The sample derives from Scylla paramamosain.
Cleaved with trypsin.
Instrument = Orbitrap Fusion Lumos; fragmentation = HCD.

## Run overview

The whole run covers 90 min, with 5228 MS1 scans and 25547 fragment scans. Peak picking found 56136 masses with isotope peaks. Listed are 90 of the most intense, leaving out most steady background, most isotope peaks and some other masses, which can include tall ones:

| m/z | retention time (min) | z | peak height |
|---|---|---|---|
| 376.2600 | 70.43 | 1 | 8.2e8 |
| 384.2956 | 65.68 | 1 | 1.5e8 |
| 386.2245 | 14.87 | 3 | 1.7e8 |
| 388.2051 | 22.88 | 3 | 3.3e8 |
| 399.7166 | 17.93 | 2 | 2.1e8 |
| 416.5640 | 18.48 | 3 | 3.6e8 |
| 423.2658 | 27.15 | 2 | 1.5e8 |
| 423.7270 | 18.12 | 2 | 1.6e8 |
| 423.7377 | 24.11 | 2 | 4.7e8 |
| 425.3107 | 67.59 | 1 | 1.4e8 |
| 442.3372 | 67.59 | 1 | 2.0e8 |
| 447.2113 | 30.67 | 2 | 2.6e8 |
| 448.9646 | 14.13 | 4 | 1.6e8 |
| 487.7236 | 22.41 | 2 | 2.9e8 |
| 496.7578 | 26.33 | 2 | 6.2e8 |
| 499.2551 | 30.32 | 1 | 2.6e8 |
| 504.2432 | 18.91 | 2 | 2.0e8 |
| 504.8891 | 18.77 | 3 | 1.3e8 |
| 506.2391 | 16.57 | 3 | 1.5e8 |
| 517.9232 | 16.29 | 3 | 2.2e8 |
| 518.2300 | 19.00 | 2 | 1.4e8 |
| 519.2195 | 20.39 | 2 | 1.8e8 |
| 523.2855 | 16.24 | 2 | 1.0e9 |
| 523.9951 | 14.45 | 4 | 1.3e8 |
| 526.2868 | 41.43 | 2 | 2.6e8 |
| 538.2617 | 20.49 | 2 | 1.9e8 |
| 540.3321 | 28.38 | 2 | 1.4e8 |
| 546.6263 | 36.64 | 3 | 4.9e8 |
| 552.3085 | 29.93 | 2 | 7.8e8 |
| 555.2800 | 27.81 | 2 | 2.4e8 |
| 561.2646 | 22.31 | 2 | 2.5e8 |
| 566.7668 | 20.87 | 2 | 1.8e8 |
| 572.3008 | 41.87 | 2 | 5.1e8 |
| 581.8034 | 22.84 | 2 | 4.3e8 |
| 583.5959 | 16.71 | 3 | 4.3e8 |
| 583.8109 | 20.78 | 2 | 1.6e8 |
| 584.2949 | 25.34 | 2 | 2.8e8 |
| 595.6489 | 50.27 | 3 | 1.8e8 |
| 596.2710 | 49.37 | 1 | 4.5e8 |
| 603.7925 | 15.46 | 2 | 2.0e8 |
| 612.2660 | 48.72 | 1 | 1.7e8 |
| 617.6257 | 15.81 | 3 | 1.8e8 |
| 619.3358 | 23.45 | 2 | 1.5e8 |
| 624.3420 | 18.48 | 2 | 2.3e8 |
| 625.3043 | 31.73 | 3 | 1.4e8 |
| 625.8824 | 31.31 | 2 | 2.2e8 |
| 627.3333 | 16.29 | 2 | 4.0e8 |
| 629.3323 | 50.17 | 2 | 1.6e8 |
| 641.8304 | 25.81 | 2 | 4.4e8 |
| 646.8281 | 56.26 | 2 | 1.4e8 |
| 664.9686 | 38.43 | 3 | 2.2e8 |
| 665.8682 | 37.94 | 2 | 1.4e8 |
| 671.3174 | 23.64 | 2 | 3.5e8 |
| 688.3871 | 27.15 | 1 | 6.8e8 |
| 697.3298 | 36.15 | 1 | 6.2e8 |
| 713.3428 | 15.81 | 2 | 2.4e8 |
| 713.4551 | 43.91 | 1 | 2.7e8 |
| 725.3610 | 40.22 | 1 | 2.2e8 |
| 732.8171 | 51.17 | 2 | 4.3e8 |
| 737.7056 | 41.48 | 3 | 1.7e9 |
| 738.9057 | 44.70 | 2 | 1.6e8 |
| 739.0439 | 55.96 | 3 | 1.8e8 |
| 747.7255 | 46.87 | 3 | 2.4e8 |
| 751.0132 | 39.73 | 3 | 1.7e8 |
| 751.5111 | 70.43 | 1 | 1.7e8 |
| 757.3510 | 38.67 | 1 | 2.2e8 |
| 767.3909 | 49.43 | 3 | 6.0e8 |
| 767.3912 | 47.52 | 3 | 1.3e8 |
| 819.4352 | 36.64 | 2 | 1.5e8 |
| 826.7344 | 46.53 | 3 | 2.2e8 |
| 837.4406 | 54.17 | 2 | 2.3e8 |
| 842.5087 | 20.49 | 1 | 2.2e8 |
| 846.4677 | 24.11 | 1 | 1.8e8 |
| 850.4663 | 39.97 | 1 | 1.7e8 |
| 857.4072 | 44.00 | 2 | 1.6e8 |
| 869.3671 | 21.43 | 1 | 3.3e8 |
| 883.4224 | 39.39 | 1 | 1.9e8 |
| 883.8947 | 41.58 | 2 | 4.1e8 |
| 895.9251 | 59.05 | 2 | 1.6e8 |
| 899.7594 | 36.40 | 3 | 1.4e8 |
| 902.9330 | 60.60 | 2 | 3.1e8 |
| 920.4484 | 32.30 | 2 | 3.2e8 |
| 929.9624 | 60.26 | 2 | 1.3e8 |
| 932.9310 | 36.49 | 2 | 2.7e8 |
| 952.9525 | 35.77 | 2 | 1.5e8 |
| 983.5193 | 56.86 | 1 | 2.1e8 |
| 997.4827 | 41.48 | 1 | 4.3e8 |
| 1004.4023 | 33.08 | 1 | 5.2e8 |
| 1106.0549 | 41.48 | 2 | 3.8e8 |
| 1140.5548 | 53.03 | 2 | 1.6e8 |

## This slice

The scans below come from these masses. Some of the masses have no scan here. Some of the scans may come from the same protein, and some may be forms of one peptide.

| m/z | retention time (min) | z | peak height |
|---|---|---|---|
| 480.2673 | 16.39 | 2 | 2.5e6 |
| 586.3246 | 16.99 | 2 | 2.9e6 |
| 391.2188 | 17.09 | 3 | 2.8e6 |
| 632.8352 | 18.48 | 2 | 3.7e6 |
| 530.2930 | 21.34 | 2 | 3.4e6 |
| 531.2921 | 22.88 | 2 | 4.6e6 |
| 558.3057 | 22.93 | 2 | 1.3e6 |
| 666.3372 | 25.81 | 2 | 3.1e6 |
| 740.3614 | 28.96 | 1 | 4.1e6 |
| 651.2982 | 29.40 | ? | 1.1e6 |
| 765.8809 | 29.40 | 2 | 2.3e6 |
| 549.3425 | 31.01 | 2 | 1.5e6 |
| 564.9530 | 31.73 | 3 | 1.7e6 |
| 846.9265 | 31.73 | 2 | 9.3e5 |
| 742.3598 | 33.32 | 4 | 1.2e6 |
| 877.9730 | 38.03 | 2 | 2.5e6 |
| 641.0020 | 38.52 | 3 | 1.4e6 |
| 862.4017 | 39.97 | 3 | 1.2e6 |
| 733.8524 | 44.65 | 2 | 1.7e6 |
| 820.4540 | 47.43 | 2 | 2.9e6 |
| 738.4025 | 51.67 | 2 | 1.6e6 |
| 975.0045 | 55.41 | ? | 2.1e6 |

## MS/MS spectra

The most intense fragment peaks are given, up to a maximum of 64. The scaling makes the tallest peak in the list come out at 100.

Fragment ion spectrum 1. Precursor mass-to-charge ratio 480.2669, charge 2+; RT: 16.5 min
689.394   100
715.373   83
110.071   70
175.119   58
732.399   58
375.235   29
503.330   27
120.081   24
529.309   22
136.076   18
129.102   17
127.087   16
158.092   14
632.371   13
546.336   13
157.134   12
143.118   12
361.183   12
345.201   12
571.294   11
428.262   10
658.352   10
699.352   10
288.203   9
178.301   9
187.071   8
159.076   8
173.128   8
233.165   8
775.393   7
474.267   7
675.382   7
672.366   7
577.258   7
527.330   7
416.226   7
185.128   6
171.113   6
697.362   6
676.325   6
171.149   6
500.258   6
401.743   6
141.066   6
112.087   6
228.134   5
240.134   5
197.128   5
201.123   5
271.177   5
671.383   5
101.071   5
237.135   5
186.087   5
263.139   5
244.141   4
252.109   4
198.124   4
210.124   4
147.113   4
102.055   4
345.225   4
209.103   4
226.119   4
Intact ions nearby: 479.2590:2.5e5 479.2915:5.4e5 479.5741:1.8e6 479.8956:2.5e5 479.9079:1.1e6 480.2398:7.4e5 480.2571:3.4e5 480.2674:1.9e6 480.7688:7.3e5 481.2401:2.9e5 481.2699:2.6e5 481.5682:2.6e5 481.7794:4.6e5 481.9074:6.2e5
Ranked matches: {"[+43.0058]-GGIGEKSLR": 0.85, "another sequence or form": 0.15}
Protein: Vinculin (O3P69_016354, A0AAW0TDW0)
Interpreted peaks: 102.055 = imm. E; 112.087 = imm. R-17; 158.092 = y1-17; 175.119 = y1; 228.134 = internal GIG; 271.177 = y2-17; 288.203 = y2; 345.201 = y6(2+); 375.235 = y3; 401.743 = y7(2+); 503.330 = y4; 632.371 = y5; 671.383 = y6-18; 672.366 = y6-17; 689.394 = y6

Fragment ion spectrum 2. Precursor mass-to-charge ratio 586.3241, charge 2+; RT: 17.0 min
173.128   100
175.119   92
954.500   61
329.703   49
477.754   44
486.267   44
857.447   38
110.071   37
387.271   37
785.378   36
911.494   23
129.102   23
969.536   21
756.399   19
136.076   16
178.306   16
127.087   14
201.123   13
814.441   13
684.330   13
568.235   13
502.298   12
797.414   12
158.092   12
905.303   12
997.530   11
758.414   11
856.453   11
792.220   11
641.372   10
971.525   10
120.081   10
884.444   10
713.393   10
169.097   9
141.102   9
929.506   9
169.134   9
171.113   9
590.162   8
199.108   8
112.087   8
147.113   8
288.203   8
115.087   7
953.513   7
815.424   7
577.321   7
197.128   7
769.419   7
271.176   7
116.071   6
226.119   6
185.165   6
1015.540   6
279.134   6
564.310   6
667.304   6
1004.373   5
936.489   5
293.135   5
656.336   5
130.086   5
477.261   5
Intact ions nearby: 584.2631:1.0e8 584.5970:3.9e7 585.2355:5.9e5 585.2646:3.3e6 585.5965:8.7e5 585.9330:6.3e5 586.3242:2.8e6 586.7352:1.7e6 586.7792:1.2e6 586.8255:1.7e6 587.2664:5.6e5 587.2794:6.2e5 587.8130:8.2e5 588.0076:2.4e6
Ranked matches: {"SLPTDRDVIR": 0.99}
Protein: Vinculin (O3P69_016354, A0AAW0TDW0)
Interpreted peaks: 112.087 = imm. R-17; 158.092 = y1-17; 171.113 = internal PT-28; 173.128 = a2; 175.119 = y1; 199.108 = internal PT; 201.123 = b2; 271.176 = y2-17; 288.203 = y2; 329.703 = y5(2+); 387.271 = y3; 477.261 = y8-18(2+); 477.754 = y8-17(2+); 486.267 = y8(2+); 502.298 = y4; 577.321 = parent-18(2+); 641.372 = y5-17; 684.330 = internal PTDRDV; 756.399 = y6-17; 785.378 = b7; 856.453 = a8; 857.447 = y7-17; 884.444 = b8; 953.513 = y8-18; 954.500 = y8-17; 969.536 = a9; 971.525 = y8; 997.530 = b9

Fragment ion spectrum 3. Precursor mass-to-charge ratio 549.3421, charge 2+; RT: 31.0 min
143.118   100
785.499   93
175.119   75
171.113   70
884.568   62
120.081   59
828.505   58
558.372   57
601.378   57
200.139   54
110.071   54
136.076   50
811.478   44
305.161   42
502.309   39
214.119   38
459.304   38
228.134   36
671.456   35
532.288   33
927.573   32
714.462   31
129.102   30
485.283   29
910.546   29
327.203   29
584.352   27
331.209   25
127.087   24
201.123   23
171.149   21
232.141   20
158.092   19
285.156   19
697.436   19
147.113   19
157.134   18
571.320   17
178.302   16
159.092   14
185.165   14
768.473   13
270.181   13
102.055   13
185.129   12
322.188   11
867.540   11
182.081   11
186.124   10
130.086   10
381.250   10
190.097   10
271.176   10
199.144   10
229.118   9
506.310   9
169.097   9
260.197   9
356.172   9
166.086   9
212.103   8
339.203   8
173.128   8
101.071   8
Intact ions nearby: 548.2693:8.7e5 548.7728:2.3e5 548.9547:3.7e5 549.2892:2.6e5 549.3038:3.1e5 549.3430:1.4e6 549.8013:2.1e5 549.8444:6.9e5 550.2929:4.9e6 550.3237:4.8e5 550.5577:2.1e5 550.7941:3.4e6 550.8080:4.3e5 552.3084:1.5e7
Ranked matches: {"AVVNLVK[+43.0058]VGR": 0.90}
Protein: Vinculin (O3P69_016354, A0AAW0TDW0)
Interpreted peaks: 143.118 = a2; 158.092 = y1-17; 171.113 = b2; 175.119 = y1; 232.141 = y2; 270.181 = b3; 327.203 = internal VNL; 331.209 = y3; 485.283 = y4-17; 502.309 = y4; 584.352 = y5-17; 601.378 = y5; 697.436 = y6-17; 714.462 = y6; 811.478 = y7-17; 828.505 = y7; 910.546 = y8-17; 927.573 = y8

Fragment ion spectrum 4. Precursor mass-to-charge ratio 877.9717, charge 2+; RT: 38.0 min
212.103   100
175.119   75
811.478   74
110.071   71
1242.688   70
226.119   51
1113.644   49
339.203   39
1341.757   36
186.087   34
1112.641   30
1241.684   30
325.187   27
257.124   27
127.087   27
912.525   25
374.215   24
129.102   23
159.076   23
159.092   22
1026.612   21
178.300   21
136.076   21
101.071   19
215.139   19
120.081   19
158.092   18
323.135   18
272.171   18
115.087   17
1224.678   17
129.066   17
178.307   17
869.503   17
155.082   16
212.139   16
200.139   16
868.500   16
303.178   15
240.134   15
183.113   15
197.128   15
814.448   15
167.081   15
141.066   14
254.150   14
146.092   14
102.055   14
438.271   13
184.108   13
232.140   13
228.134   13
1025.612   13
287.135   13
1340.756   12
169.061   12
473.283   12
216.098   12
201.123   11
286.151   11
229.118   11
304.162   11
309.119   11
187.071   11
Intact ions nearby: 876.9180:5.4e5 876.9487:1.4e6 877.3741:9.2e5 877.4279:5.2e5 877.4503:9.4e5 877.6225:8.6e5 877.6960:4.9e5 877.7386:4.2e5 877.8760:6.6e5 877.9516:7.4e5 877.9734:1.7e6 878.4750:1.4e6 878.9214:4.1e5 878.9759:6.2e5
Ranked matches: {"ASAGQVESLTPQLVAAGR": 0.99}
Protein: Vinculin (O3P69_016354, A0AAW0TDW0)
Interpreted peaks: 101.071 = imm. Q; 102.055 = imm. E; 141.066 = b2-18; 158.092 = y1-17; 159.076 = b2; 175.119 = y1; 212.103 = b3-18; 216.098 = internal SAG; 232.140 = y2; 257.124 = internal AGQ; 286.151 = y3-17; 287.135 = b4; 303.178 = y3; 339.203 = internal PQL; 374.215 = y4; 438.271 = internal PQLV; 473.283 = y5; 811.478 = y8; 912.525 = y9; 1025.612 = y10; 1112.641 = y11; 1241.684 = y12; 1340.756 = y13

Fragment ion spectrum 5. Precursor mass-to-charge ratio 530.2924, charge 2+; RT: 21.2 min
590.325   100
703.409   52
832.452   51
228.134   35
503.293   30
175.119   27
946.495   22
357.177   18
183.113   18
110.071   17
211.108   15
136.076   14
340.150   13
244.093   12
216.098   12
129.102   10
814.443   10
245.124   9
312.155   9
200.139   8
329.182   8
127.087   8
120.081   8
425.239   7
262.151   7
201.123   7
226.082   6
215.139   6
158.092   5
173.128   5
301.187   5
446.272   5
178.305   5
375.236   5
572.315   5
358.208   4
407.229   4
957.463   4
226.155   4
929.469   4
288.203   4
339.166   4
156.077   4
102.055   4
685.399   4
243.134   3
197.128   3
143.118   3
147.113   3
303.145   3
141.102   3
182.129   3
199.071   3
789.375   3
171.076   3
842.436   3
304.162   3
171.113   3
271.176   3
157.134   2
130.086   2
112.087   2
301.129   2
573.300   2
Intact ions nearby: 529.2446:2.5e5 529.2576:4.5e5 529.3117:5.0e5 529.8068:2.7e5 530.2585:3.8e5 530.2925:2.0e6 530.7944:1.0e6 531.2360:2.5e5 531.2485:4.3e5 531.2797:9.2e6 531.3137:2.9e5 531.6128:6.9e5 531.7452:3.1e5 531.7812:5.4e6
Ranked matches: {"LNELSGAISR": 0.99}
Protein: Vinculin (O3P69_016354, A0AAW0TDW0)
Interpreted peaks: 102.055 = imm. E; 112.087 = imm. R-17; 158.092 = y1-17; 173.128 = internal LS-28; 175.119 = y1; 183.113 = internal LS-18; 200.139 = a2; 201.123 = internal LS; 211.108 = b2-17; 215.139 = internal EL-28; 216.098 = internal SGA; 226.082 = internal NE-18; 228.134 = b2; 243.134 = internal EL; 244.093 = internal NE; 245.124 = y2-17; 262.151 = y2; 329.182 = a3; 339.166 = b3-18; 340.150 = b3-17; 357.177 = b3; 358.208 = y3-17; 375.236 = y3; 446.272 = y4; 503.293 = y5; 572.315 = y6-18; 573.300 = y6-17; 590.325 = y6; 685.399 = y7-18; 703.409 = y7; 814.443 = y8-18; 832.452 = y8; 929.469 = y9-17; 946.495 = y9

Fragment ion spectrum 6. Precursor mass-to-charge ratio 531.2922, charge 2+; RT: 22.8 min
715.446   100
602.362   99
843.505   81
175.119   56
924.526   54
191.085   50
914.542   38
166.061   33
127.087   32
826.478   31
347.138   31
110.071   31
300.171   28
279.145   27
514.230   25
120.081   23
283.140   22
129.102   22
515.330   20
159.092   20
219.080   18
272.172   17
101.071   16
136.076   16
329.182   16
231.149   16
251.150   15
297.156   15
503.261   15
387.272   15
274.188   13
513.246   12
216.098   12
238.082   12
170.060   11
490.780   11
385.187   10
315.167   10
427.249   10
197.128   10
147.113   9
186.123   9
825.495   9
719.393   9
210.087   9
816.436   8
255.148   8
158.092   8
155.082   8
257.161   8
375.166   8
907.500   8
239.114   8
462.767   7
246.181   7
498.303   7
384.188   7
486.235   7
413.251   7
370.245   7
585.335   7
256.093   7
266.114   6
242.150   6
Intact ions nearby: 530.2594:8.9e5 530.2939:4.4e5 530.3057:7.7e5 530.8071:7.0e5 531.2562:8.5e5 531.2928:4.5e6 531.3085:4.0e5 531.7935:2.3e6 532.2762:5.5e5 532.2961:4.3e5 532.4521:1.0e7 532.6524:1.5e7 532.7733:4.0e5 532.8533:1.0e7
Ranked matches: {"M[+15.9949]AQLSQLVR": 0.99}
Protein: Vinculin (O3P69_016354, A0AAW0TDW0)
Interpreted peaks: 101.071 = imm. Q; 155.082 = b2-64; 158.092 = y1-17; 175.119 = y1; 191.085 = a2; 216.098 = internal SQ; 219.080 = b2; 242.150 = internal QL; 257.161 = y2-17; 274.188 = y2; 283.140 = b3-64; 329.182 = internal QLS; 347.138 = b3; 370.245 = y3-17; 387.272 = y3; 413.251 = y7-18(2+); 498.303 = y4-17; 515.330 = y4; 585.335 = y5-17; 602.362 = y5; 715.446 = y6; 825.495 = y7-18; 826.478 = y7-17; 843.505 = y7; 914.542 = y8

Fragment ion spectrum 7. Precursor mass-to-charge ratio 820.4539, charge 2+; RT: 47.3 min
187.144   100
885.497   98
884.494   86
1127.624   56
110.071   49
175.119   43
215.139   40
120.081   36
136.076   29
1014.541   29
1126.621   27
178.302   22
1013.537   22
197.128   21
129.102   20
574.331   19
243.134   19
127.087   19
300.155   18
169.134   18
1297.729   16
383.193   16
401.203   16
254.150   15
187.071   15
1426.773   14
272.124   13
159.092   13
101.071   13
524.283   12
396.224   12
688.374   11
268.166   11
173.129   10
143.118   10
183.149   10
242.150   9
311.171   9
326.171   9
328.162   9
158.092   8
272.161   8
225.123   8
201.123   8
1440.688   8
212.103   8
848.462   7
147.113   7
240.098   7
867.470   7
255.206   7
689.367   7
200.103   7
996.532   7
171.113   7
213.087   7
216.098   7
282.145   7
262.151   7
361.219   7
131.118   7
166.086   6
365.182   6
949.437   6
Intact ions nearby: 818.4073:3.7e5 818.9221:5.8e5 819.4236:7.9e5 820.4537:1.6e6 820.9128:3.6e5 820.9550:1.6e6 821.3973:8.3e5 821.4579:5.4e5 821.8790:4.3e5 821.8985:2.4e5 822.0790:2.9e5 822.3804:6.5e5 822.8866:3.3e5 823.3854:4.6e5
Ranked matches: {"TIEGILEPVAQQVSR": 0.99}
Protein: Vinculin (O3P69_016354, A0AAW0TDW0)
Interpreted peaks: 101.071 = imm. Q; 158.092 = y1-17; 175.119 = y1; 187.144 = a2; 197.128 = b2-18; 215.139 = b2; 262.151 = y2; 268.166 = internal PVA; 282.145 = internal IEG-18; 300.155 = internal IEG; 326.171 = b3-18; 328.162 = internal AQQ; 361.219 = y3; 383.193 = b4-18; 396.224 = internal PVAQ; 401.203 = b4; 524.283 = internal PVAQQ; 688.374 = y6; 867.470 = y8-17; 884.494 = y8; 1013.537 = y9; 1126.621 = y10

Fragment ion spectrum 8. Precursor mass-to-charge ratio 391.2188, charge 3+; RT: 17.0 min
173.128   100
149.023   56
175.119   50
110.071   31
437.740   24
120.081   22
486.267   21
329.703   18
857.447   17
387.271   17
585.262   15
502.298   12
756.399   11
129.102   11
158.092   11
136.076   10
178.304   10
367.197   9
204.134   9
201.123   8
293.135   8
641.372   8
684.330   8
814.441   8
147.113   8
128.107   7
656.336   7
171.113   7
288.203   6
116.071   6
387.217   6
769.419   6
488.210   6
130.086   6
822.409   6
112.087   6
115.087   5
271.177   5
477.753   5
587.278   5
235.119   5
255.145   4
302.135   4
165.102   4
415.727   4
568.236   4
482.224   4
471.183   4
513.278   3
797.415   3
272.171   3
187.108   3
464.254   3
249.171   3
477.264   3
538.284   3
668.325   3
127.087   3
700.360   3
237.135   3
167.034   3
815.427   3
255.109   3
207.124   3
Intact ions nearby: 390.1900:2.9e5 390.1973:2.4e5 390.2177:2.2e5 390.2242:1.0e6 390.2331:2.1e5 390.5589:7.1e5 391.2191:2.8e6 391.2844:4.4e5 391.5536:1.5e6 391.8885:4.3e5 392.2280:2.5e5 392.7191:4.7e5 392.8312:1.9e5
Same neutral mass as scan 2, in a different charge state and at about the same time. Shared peaks include that scan's b2, y1, y2, y3, y4, y5(2+) and y8(2+).
Ranked matches: {"SLPTDRDVIR": 0.99}
Protein: Vinculin (O3P69_016354, A0AAW0TDW0)
Interpreted peaks: 112.087 = imm. R-17; 158.092 = y1-17; 173.128 = a2; 175.119 = y1; 201.123 = b2; 271.177 = y2-17; 288.203 = y2; 329.703 = y5(2+); 387.217 = y6(2+); 387.271 = y3; 437.740 = y7(2+); 477.264 = y8-18(2+); 477.753 = y8-17(2+); 486.267 = y8(2+); 488.210 = internal TDRD; 502.298 = y4; 585.262 = internal PTDRD; 641.372 = y5-17; 684.330 = internal PTDRDV; 756.399 = y6-17; 857.447 = y7-17

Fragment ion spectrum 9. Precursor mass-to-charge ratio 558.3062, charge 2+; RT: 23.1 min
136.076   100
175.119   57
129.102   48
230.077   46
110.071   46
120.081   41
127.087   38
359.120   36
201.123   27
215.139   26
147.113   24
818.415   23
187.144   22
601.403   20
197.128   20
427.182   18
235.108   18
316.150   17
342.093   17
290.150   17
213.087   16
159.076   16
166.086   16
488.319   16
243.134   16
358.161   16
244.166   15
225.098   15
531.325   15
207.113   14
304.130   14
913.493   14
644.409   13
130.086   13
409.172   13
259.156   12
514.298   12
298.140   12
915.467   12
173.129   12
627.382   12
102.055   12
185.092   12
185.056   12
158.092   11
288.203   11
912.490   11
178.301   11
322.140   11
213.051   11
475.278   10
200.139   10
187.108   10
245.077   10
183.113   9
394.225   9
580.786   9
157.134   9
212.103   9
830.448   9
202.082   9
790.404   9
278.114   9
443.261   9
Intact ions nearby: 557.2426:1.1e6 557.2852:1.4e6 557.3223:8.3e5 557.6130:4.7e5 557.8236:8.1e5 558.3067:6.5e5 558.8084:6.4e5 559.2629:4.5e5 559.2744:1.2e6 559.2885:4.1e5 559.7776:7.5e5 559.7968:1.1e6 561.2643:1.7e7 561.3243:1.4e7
Ranked matches: {"DNEIIAAAK[+43.0058]K": 0.90}
Protein: Vinculin (O3P69_016354, A0AAW0TDW0)
Interpreted peaks: 102.055 = imm. E; 129.102 = y1-18; 130.086 = y1-17; 147.113 = y1; 202.082 = a2; 213.051 = b2-17; 230.077 = b2; 342.093 = b3-17; 359.120 = b3; 443.261 = y4-17; 514.298 = y5-17; 531.325 = y5; 627.382 = y6-17; 644.409 = y6

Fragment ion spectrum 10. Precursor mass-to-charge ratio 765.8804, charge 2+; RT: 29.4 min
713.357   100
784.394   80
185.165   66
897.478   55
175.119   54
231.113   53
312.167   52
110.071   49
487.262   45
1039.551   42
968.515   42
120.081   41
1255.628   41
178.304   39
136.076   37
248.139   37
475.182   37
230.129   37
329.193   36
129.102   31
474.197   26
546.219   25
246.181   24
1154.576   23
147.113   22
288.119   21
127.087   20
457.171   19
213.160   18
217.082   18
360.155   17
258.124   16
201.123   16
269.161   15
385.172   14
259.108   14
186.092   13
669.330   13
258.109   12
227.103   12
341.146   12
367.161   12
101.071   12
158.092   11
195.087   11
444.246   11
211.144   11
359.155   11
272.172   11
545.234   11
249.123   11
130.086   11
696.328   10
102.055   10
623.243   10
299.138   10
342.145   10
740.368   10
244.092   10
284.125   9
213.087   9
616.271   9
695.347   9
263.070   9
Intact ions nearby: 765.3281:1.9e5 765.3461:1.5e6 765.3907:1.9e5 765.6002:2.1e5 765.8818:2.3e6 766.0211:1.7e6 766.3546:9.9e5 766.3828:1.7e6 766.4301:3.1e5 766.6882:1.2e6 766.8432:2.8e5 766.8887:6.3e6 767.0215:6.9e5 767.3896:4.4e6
Ranked matches: {"QFTDAALAPEGTPGR": 0.99}
Protein: Vinculin (O3P69_016354, A0AAW0TDW0)
Interpreted peaks: 101.071 = a1; 102.055 = imm. E; 120.081 = imm. F; 158.092 = y1-17; 175.119 = y1; 217.082 = internal TD; 227.103 = internal PE; 231.113 = internal FT-18; 248.139 = a2; 249.123 = internal FT; 258.109 = internal DAA; 258.124 = b2-18; 259.108 = b2-17; 284.125 = internal PEG; 288.119 = internal TDA; 312.167 = y3-17; 329.193 = y3; 359.155 = internal TDAA; 360.155 = b3-17; 385.172 = internal PEGT; 474.197 = b4-18; 475.182 = b4-17; 487.262 = y5; 545.234 = b5-18; 546.219 = b5-17; 616.271 = b6-18; 695.347 = y7-18; 696.328 = y7-17; 713.357 = y7; 784.394 = y8; 897.478 = y9; 968.515 = y10; 1039.551 = y11; 1154.576 = y12; 1255.628 = y13

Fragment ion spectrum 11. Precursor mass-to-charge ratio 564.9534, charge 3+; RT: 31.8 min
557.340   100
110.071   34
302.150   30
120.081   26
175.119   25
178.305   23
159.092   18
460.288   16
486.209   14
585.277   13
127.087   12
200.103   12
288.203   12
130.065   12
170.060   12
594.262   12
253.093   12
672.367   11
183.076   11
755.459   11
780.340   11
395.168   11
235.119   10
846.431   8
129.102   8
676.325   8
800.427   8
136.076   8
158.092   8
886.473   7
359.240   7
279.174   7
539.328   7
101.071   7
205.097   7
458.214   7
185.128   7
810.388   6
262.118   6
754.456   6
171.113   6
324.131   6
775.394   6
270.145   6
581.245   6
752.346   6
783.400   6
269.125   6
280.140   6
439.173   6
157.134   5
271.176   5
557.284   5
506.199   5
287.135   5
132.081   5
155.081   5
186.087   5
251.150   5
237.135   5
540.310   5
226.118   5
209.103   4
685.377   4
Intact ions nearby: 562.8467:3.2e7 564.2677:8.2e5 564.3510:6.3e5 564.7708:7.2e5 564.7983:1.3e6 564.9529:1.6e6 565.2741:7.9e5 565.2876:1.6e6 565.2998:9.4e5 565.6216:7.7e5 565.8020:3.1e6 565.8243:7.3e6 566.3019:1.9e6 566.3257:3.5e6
Ranked matches: {"AQAAHDWLQDPTALR": 0.99}
Protein: Vinculin (O3P69_016354, A0AAW0TDW0)
Interpreted peaks: 101.071 = imm. Q; 110.071 = imm. H; 157.134 = internal AL-28; 158.092 = y1-17; 159.092 = imm. W; 175.119 = y1; 183.076 = b2-17; 185.128 = internal AL; 200.103 = b2; 209.103 = internal AH; 253.093 = internal HD; 270.145 = internal PTA; 271.176 = y2-17; 279.174 = y5(2+); 280.140 = internal AAH; 288.203 = y2; 324.131 = internal AHD; 359.240 = y3; 395.168 = internal AAHD; 439.173 = internal HDW; 460.288 = y4; 539.328 = y5-18; 540.310 = y5-17; 557.340 = y5; 594.262 = b6; 672.367 = y6; 752.346 = a7; 780.340 = b7; 783.400 = y7-17; 800.427 = y7

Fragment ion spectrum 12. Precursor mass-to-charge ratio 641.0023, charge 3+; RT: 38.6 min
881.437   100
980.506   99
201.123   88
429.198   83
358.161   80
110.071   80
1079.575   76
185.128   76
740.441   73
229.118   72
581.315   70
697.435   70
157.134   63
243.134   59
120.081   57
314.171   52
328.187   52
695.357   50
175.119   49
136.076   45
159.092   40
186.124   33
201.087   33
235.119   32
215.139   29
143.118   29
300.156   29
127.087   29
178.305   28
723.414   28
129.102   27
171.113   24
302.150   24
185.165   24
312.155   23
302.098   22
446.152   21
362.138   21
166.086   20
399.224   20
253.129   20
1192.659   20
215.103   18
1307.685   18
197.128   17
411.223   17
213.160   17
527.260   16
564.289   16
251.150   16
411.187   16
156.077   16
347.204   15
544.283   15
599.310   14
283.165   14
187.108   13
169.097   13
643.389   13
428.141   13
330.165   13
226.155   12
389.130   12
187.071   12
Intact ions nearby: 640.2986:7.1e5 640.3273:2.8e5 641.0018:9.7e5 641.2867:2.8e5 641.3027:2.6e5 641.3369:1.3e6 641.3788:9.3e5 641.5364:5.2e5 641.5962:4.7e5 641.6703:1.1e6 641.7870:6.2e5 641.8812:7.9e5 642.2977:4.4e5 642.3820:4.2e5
Ranked matches: {"IAVGSDADIVVWNPHATR": 0.99}
Protein: dihydropyrimidinase (O3P69_013398, A0AAW0U365)
Interpreted peaks: 110.071 = imm. H; 157.134 = a2; 159.092 = imm. W; 175.119 = y1; 185.128 = b2; 300.156 = internal ADI; 302.098 = internal DAD; 328.187 = internal DIV; 347.204 = y3; 389.130 = internal SDAD; 399.224 = internal ADIV; 564.289 = y5-17; 581.315 = y5; 695.357 = y6; 881.437 = y7; 980.506 = y8; 1079.575 = y9; 1192.659 = y10; 1307.685 = y11

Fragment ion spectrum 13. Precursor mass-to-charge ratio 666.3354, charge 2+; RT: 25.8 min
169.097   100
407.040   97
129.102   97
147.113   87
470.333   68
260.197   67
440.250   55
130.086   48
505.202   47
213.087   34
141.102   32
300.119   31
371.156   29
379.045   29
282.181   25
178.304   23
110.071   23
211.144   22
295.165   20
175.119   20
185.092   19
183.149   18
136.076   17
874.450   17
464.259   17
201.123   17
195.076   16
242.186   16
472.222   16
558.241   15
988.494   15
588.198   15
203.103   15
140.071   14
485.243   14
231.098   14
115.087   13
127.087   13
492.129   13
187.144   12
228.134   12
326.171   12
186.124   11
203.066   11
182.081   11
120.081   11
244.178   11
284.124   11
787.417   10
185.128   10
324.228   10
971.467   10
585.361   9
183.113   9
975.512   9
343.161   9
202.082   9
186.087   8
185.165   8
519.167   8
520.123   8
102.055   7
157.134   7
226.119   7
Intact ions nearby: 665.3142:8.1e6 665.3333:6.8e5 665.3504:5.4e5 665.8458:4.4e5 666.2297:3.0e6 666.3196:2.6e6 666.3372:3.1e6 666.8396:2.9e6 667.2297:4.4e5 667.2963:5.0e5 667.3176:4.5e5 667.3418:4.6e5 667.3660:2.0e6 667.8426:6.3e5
Ranked matches: {"ETINSSDDPILK": 0.99}
Protein: Vinculin (O3P69_016354, A0AAW0TDW0)
Interpreted peaks: 102.055 = a1; 129.102 = y1-18; 130.086 = y1-17; 147.113 = y1; 203.103 = a2; 213.087 = b2-18; 231.098 = b2; 242.186 = y2-18; 260.197 = y2; 324.228 = internal PIL; 326.171 = b3-18; 470.333 = y4; 585.361 = y5; 787.417 = y7; 874.450 = y8; 971.467 = y9-17; 988.494 = y9

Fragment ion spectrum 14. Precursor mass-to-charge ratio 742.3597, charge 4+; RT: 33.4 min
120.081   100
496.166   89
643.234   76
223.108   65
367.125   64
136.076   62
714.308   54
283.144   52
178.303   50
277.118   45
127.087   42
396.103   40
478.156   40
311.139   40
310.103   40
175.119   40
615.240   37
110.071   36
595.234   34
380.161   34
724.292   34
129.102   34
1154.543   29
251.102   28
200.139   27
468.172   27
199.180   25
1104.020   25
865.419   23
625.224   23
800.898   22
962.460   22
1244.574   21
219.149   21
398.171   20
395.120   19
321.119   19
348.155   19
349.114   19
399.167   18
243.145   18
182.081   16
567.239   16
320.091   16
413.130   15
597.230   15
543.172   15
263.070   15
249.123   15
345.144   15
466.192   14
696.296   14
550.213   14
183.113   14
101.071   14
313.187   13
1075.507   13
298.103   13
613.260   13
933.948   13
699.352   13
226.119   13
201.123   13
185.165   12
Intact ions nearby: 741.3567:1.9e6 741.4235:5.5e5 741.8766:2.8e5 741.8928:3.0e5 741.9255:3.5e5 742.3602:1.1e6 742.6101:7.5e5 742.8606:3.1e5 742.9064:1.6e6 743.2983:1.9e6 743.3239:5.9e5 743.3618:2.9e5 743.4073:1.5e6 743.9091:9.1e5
Ranked matches: {"LLDM[+15.9949]GITGPEGHELSRPEEVEAEATNR": 0.90}
Protein: dihydropyrimidinase (O3P69_013398, A0AAW0U365)
Interpreted peaks: 110.071 = imm. H; 175.119 = y1; 199.180 = a2; 800.898 = y14(2+); 865.419 = y15(2+); 933.948 = y16(2+); 962.460 = y17(2+); 1075.507 = y19(2+); 1104.020 = y20(2+); 1154.543 = y21(2+); 1244.574 = y11

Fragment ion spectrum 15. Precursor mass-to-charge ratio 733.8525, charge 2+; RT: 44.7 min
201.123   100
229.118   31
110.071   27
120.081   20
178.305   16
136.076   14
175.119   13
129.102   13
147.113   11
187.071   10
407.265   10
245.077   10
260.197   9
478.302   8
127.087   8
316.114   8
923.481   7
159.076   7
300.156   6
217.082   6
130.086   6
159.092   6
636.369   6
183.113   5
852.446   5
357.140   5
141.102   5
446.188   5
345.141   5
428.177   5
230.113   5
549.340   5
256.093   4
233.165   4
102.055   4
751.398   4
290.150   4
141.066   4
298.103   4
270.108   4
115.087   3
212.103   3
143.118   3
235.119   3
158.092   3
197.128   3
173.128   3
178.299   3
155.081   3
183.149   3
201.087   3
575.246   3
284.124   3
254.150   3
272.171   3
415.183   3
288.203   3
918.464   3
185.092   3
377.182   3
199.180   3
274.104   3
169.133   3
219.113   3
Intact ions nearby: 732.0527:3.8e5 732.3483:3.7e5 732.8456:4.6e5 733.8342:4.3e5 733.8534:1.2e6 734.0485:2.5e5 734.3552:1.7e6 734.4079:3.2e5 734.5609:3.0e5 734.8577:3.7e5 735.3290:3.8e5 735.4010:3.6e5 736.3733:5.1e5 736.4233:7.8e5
Ranked matches: {"DLADEATDSAAFIK": 0.99}
Protein: Vinculin (O3P69_016354, A0AAW0TDW0)
Interpreted peaks: 102.055 = imm. E; 120.081 = imm. F; 129.102 = y1-18; 130.086 = y1-17; 141.066 = internal SA-18; 147.113 = y1; 159.076 = internal SA; 187.071 = internal AD; 201.087 = internal EA; 201.123 = a2; 212.103 = internal SAA-18; 217.082 = internal TD; 219.113 = internal AF; 229.118 = b2; 230.113 = internal SAA; 245.077 = internal DE; 256.093 = internal DSA-18; 260.197 = y2; 274.104 = internal DSA; 290.150 = internal AAF; 298.103 = internal ADE-18; 300.156 = b3; 316.114 = internal ADE; 345.141 = internal DSAA; 377.182 = internal SAAF; 407.265 = y3; 415.183 = b4; 478.302 = y4; 549.340 = y5; 636.369 = y6; 751.398 = y7; 852.446 = y8; 923.481 = y9

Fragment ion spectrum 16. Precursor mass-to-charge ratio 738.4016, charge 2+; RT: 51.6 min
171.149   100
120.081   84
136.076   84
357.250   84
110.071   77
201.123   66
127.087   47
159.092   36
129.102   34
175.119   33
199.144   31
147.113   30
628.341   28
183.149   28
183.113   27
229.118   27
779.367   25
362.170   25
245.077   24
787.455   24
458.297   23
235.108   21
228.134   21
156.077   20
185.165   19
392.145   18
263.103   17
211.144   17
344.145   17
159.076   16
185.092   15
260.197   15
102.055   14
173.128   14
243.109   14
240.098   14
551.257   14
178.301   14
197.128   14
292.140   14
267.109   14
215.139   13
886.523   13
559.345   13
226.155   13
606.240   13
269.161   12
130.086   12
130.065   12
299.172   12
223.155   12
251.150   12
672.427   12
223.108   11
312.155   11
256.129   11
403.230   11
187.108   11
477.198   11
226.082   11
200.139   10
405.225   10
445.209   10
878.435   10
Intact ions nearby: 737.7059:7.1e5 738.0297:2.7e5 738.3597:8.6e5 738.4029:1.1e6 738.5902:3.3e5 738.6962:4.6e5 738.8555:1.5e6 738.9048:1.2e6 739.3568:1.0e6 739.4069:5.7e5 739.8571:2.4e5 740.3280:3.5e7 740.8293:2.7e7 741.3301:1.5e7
Ranked matches: {"VVEDFVDITTPLK": 0.99}
Protein: Vinculin (O3P69_016354, A0AAW0TDW0)
Interpreted peaks: 102.055 = imm. E; 120.081 = imm. F; 129.102 = y1-18; 130.086 = y1-17; 147.113 = y1; 171.149 = a2; 199.144 = b2; 260.197 = y2; 344.145 = internal VED; 357.250 = y3; 362.170 = internal DFV; 392.145 = internal EDF; 458.297 = y4; 477.198 = internal DFVD; 559.345 = y5; 672.427 = y6; 787.455 = y7; 886.523 = y8

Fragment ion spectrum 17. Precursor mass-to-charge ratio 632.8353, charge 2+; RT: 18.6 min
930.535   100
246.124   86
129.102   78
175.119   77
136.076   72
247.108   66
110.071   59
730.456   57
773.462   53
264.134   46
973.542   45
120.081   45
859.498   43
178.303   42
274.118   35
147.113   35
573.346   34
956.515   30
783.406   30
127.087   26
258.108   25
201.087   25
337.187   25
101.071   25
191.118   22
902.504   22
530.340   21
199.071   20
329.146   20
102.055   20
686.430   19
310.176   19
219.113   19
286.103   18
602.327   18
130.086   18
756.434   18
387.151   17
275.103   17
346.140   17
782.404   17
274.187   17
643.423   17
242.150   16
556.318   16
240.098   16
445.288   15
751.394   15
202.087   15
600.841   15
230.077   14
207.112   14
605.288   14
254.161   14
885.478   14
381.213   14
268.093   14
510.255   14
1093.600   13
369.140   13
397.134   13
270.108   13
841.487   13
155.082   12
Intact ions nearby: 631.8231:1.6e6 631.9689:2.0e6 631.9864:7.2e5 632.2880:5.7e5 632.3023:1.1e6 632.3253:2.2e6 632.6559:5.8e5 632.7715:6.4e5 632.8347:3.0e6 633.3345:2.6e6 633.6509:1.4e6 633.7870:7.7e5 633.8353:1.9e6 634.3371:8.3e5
Ranked matches: {"QYAESIQK[+43.0058]VR": 0.90}
Protein: Vinculin (O3P69_016354, A0AAW0TDW0)
Interpreted peaks: 101.071 = a1; 102.055 = imm. E; 136.076 = imm. Y; 175.119 = y1; 264.134 = a2; 274.118 = b2-18; 274.187 = y2; 275.103 = b2-17; 346.140 = b3-17; 445.288 = y3; 556.318 = y4-17; 573.346 = y4; 686.430 = y5; 756.434 = y6-17; 773.462 = y6; 885.478 = y7-17; 902.504 = y7; 956.515 = y8-17; 973.542 = y8

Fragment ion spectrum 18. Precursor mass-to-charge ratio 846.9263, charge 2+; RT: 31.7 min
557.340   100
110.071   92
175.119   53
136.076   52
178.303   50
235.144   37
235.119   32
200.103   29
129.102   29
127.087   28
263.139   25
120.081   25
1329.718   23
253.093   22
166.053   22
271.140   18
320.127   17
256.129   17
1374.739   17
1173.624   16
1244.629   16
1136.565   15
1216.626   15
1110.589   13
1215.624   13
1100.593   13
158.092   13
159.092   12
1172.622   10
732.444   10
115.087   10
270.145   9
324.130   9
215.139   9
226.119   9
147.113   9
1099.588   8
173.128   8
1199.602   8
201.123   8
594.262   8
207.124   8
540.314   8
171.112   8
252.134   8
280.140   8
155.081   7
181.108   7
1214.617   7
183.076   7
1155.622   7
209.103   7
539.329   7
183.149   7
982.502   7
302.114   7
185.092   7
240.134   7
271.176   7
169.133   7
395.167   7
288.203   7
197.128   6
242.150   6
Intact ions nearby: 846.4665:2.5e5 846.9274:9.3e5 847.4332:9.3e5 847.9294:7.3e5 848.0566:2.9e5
The same neutral mass as scan 11, in a different charge state and at about the same time. The peaks in common include scan 11's b2, b6, y1, y2 and y5.
Ranked matches: {"AQAAHDWLQDPTALR": 0.99}
Protein: Vinculin (O3P69_016354, A0AAW0TDW0)
Interpreted peaks: 110.071 = imm. H; 158.092 = y1-17; 159.092 = imm. W; 175.119 = y1; 183.076 = b2-17; 200.103 = b2; 252.134 = internal PTA-18; 270.145 = internal PTA; 271.140 = b3; 271.176 = y2-17; 280.140 = internal AAH; 288.203 = y2; 324.130 = internal AHD; 395.167 = internal AAHD; 539.329 = y5-18; 540.314 = y5-17; 557.340 = y5; 594.262 = b6; 1099.588 = y9; 1214.617 = y10

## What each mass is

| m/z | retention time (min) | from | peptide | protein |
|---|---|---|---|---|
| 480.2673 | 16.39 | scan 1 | [+43.0058]-GGIGEKSLR | Vinculin (A0AAW0TDW0) |
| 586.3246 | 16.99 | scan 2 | SLPTDRDVIR | Vinculin (A0AAW0TDW0) |
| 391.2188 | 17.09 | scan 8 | SLPTDRDVIR | Vinculin (A0AAW0TDW0) |
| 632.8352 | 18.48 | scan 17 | QYAESIQK[+43.0058]VR | Vinculin (A0AAW0TDW0) |
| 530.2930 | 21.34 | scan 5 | LNELSGAISR | Vinculin (A0AAW0TDW0) |
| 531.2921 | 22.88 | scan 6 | M[+15.9949]AQLSQLVR | Vinculin (A0AAW0TDW0) |
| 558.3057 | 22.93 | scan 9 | DNEIIAAAK[+43.0058]K | Vinculin (A0AAW0TDW0) |
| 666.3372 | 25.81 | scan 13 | ETINSSDDPILK | Vinculin (A0AAW0TDW0) |
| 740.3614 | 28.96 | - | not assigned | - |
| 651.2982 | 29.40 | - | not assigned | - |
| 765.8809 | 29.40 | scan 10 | QFTDAALAPEGTPGR | Vinculin (A0AAW0TDW0) |
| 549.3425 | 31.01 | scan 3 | AVVNLVK[+43.0058]VGR | Vinculin (A0AAW0TDW0) |
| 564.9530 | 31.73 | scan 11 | AQAAHDWLQDPTALR | Vinculin (A0AAW0TDW0) |
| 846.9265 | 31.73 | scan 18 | AQAAHDWLQDPTALR | Vinculin (A0AAW0TDW0) |
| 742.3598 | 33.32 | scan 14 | LLDM[+15.9949]GITGPEGHELSRPEEVEAEATNR | dihydropyrimidinase (A0AAW0U365) |
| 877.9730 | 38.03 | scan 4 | ASAGQVESLTPQLVAAGR | Vinculin (A0AAW0TDW0) |
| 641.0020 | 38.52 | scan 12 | IAVGSDADIVVWNPHATR | dihydropyrimidinase (A0AAW0U365) |
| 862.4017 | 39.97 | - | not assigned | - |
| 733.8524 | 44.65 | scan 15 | DLADEATDSAAFIK | Vinculin (A0AAW0TDW0) |
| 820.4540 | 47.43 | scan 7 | TIEGILEPVAQQVSR | Vinculin (A0AAW0TDW0) |
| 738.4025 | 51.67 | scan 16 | VVEDFVDITTPLK | Vinculin (A0AAW0TDW0) |
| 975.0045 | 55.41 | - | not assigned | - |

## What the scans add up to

- Scans 1, 2, 3, 4, 5, 6, 7, 8, 9, 10, 11, 13, 15, 16, 17 and 18: 14 peptides of Vinculin (O3P69_016354, A0AAW0TDW0). These scans cover residues 8-22, 49-70, 276-299, 312-321, 359-368, 487-514, 556-573, 594-617, 948-957 and 962-970 of its 1075 residues.
- Scans 12 and 14: 2 peptides of dihydropyrimidinase (O3P69_013398, A0AAW0U365). These scans cover residues 337-363 and 526-543 of its 701 residues.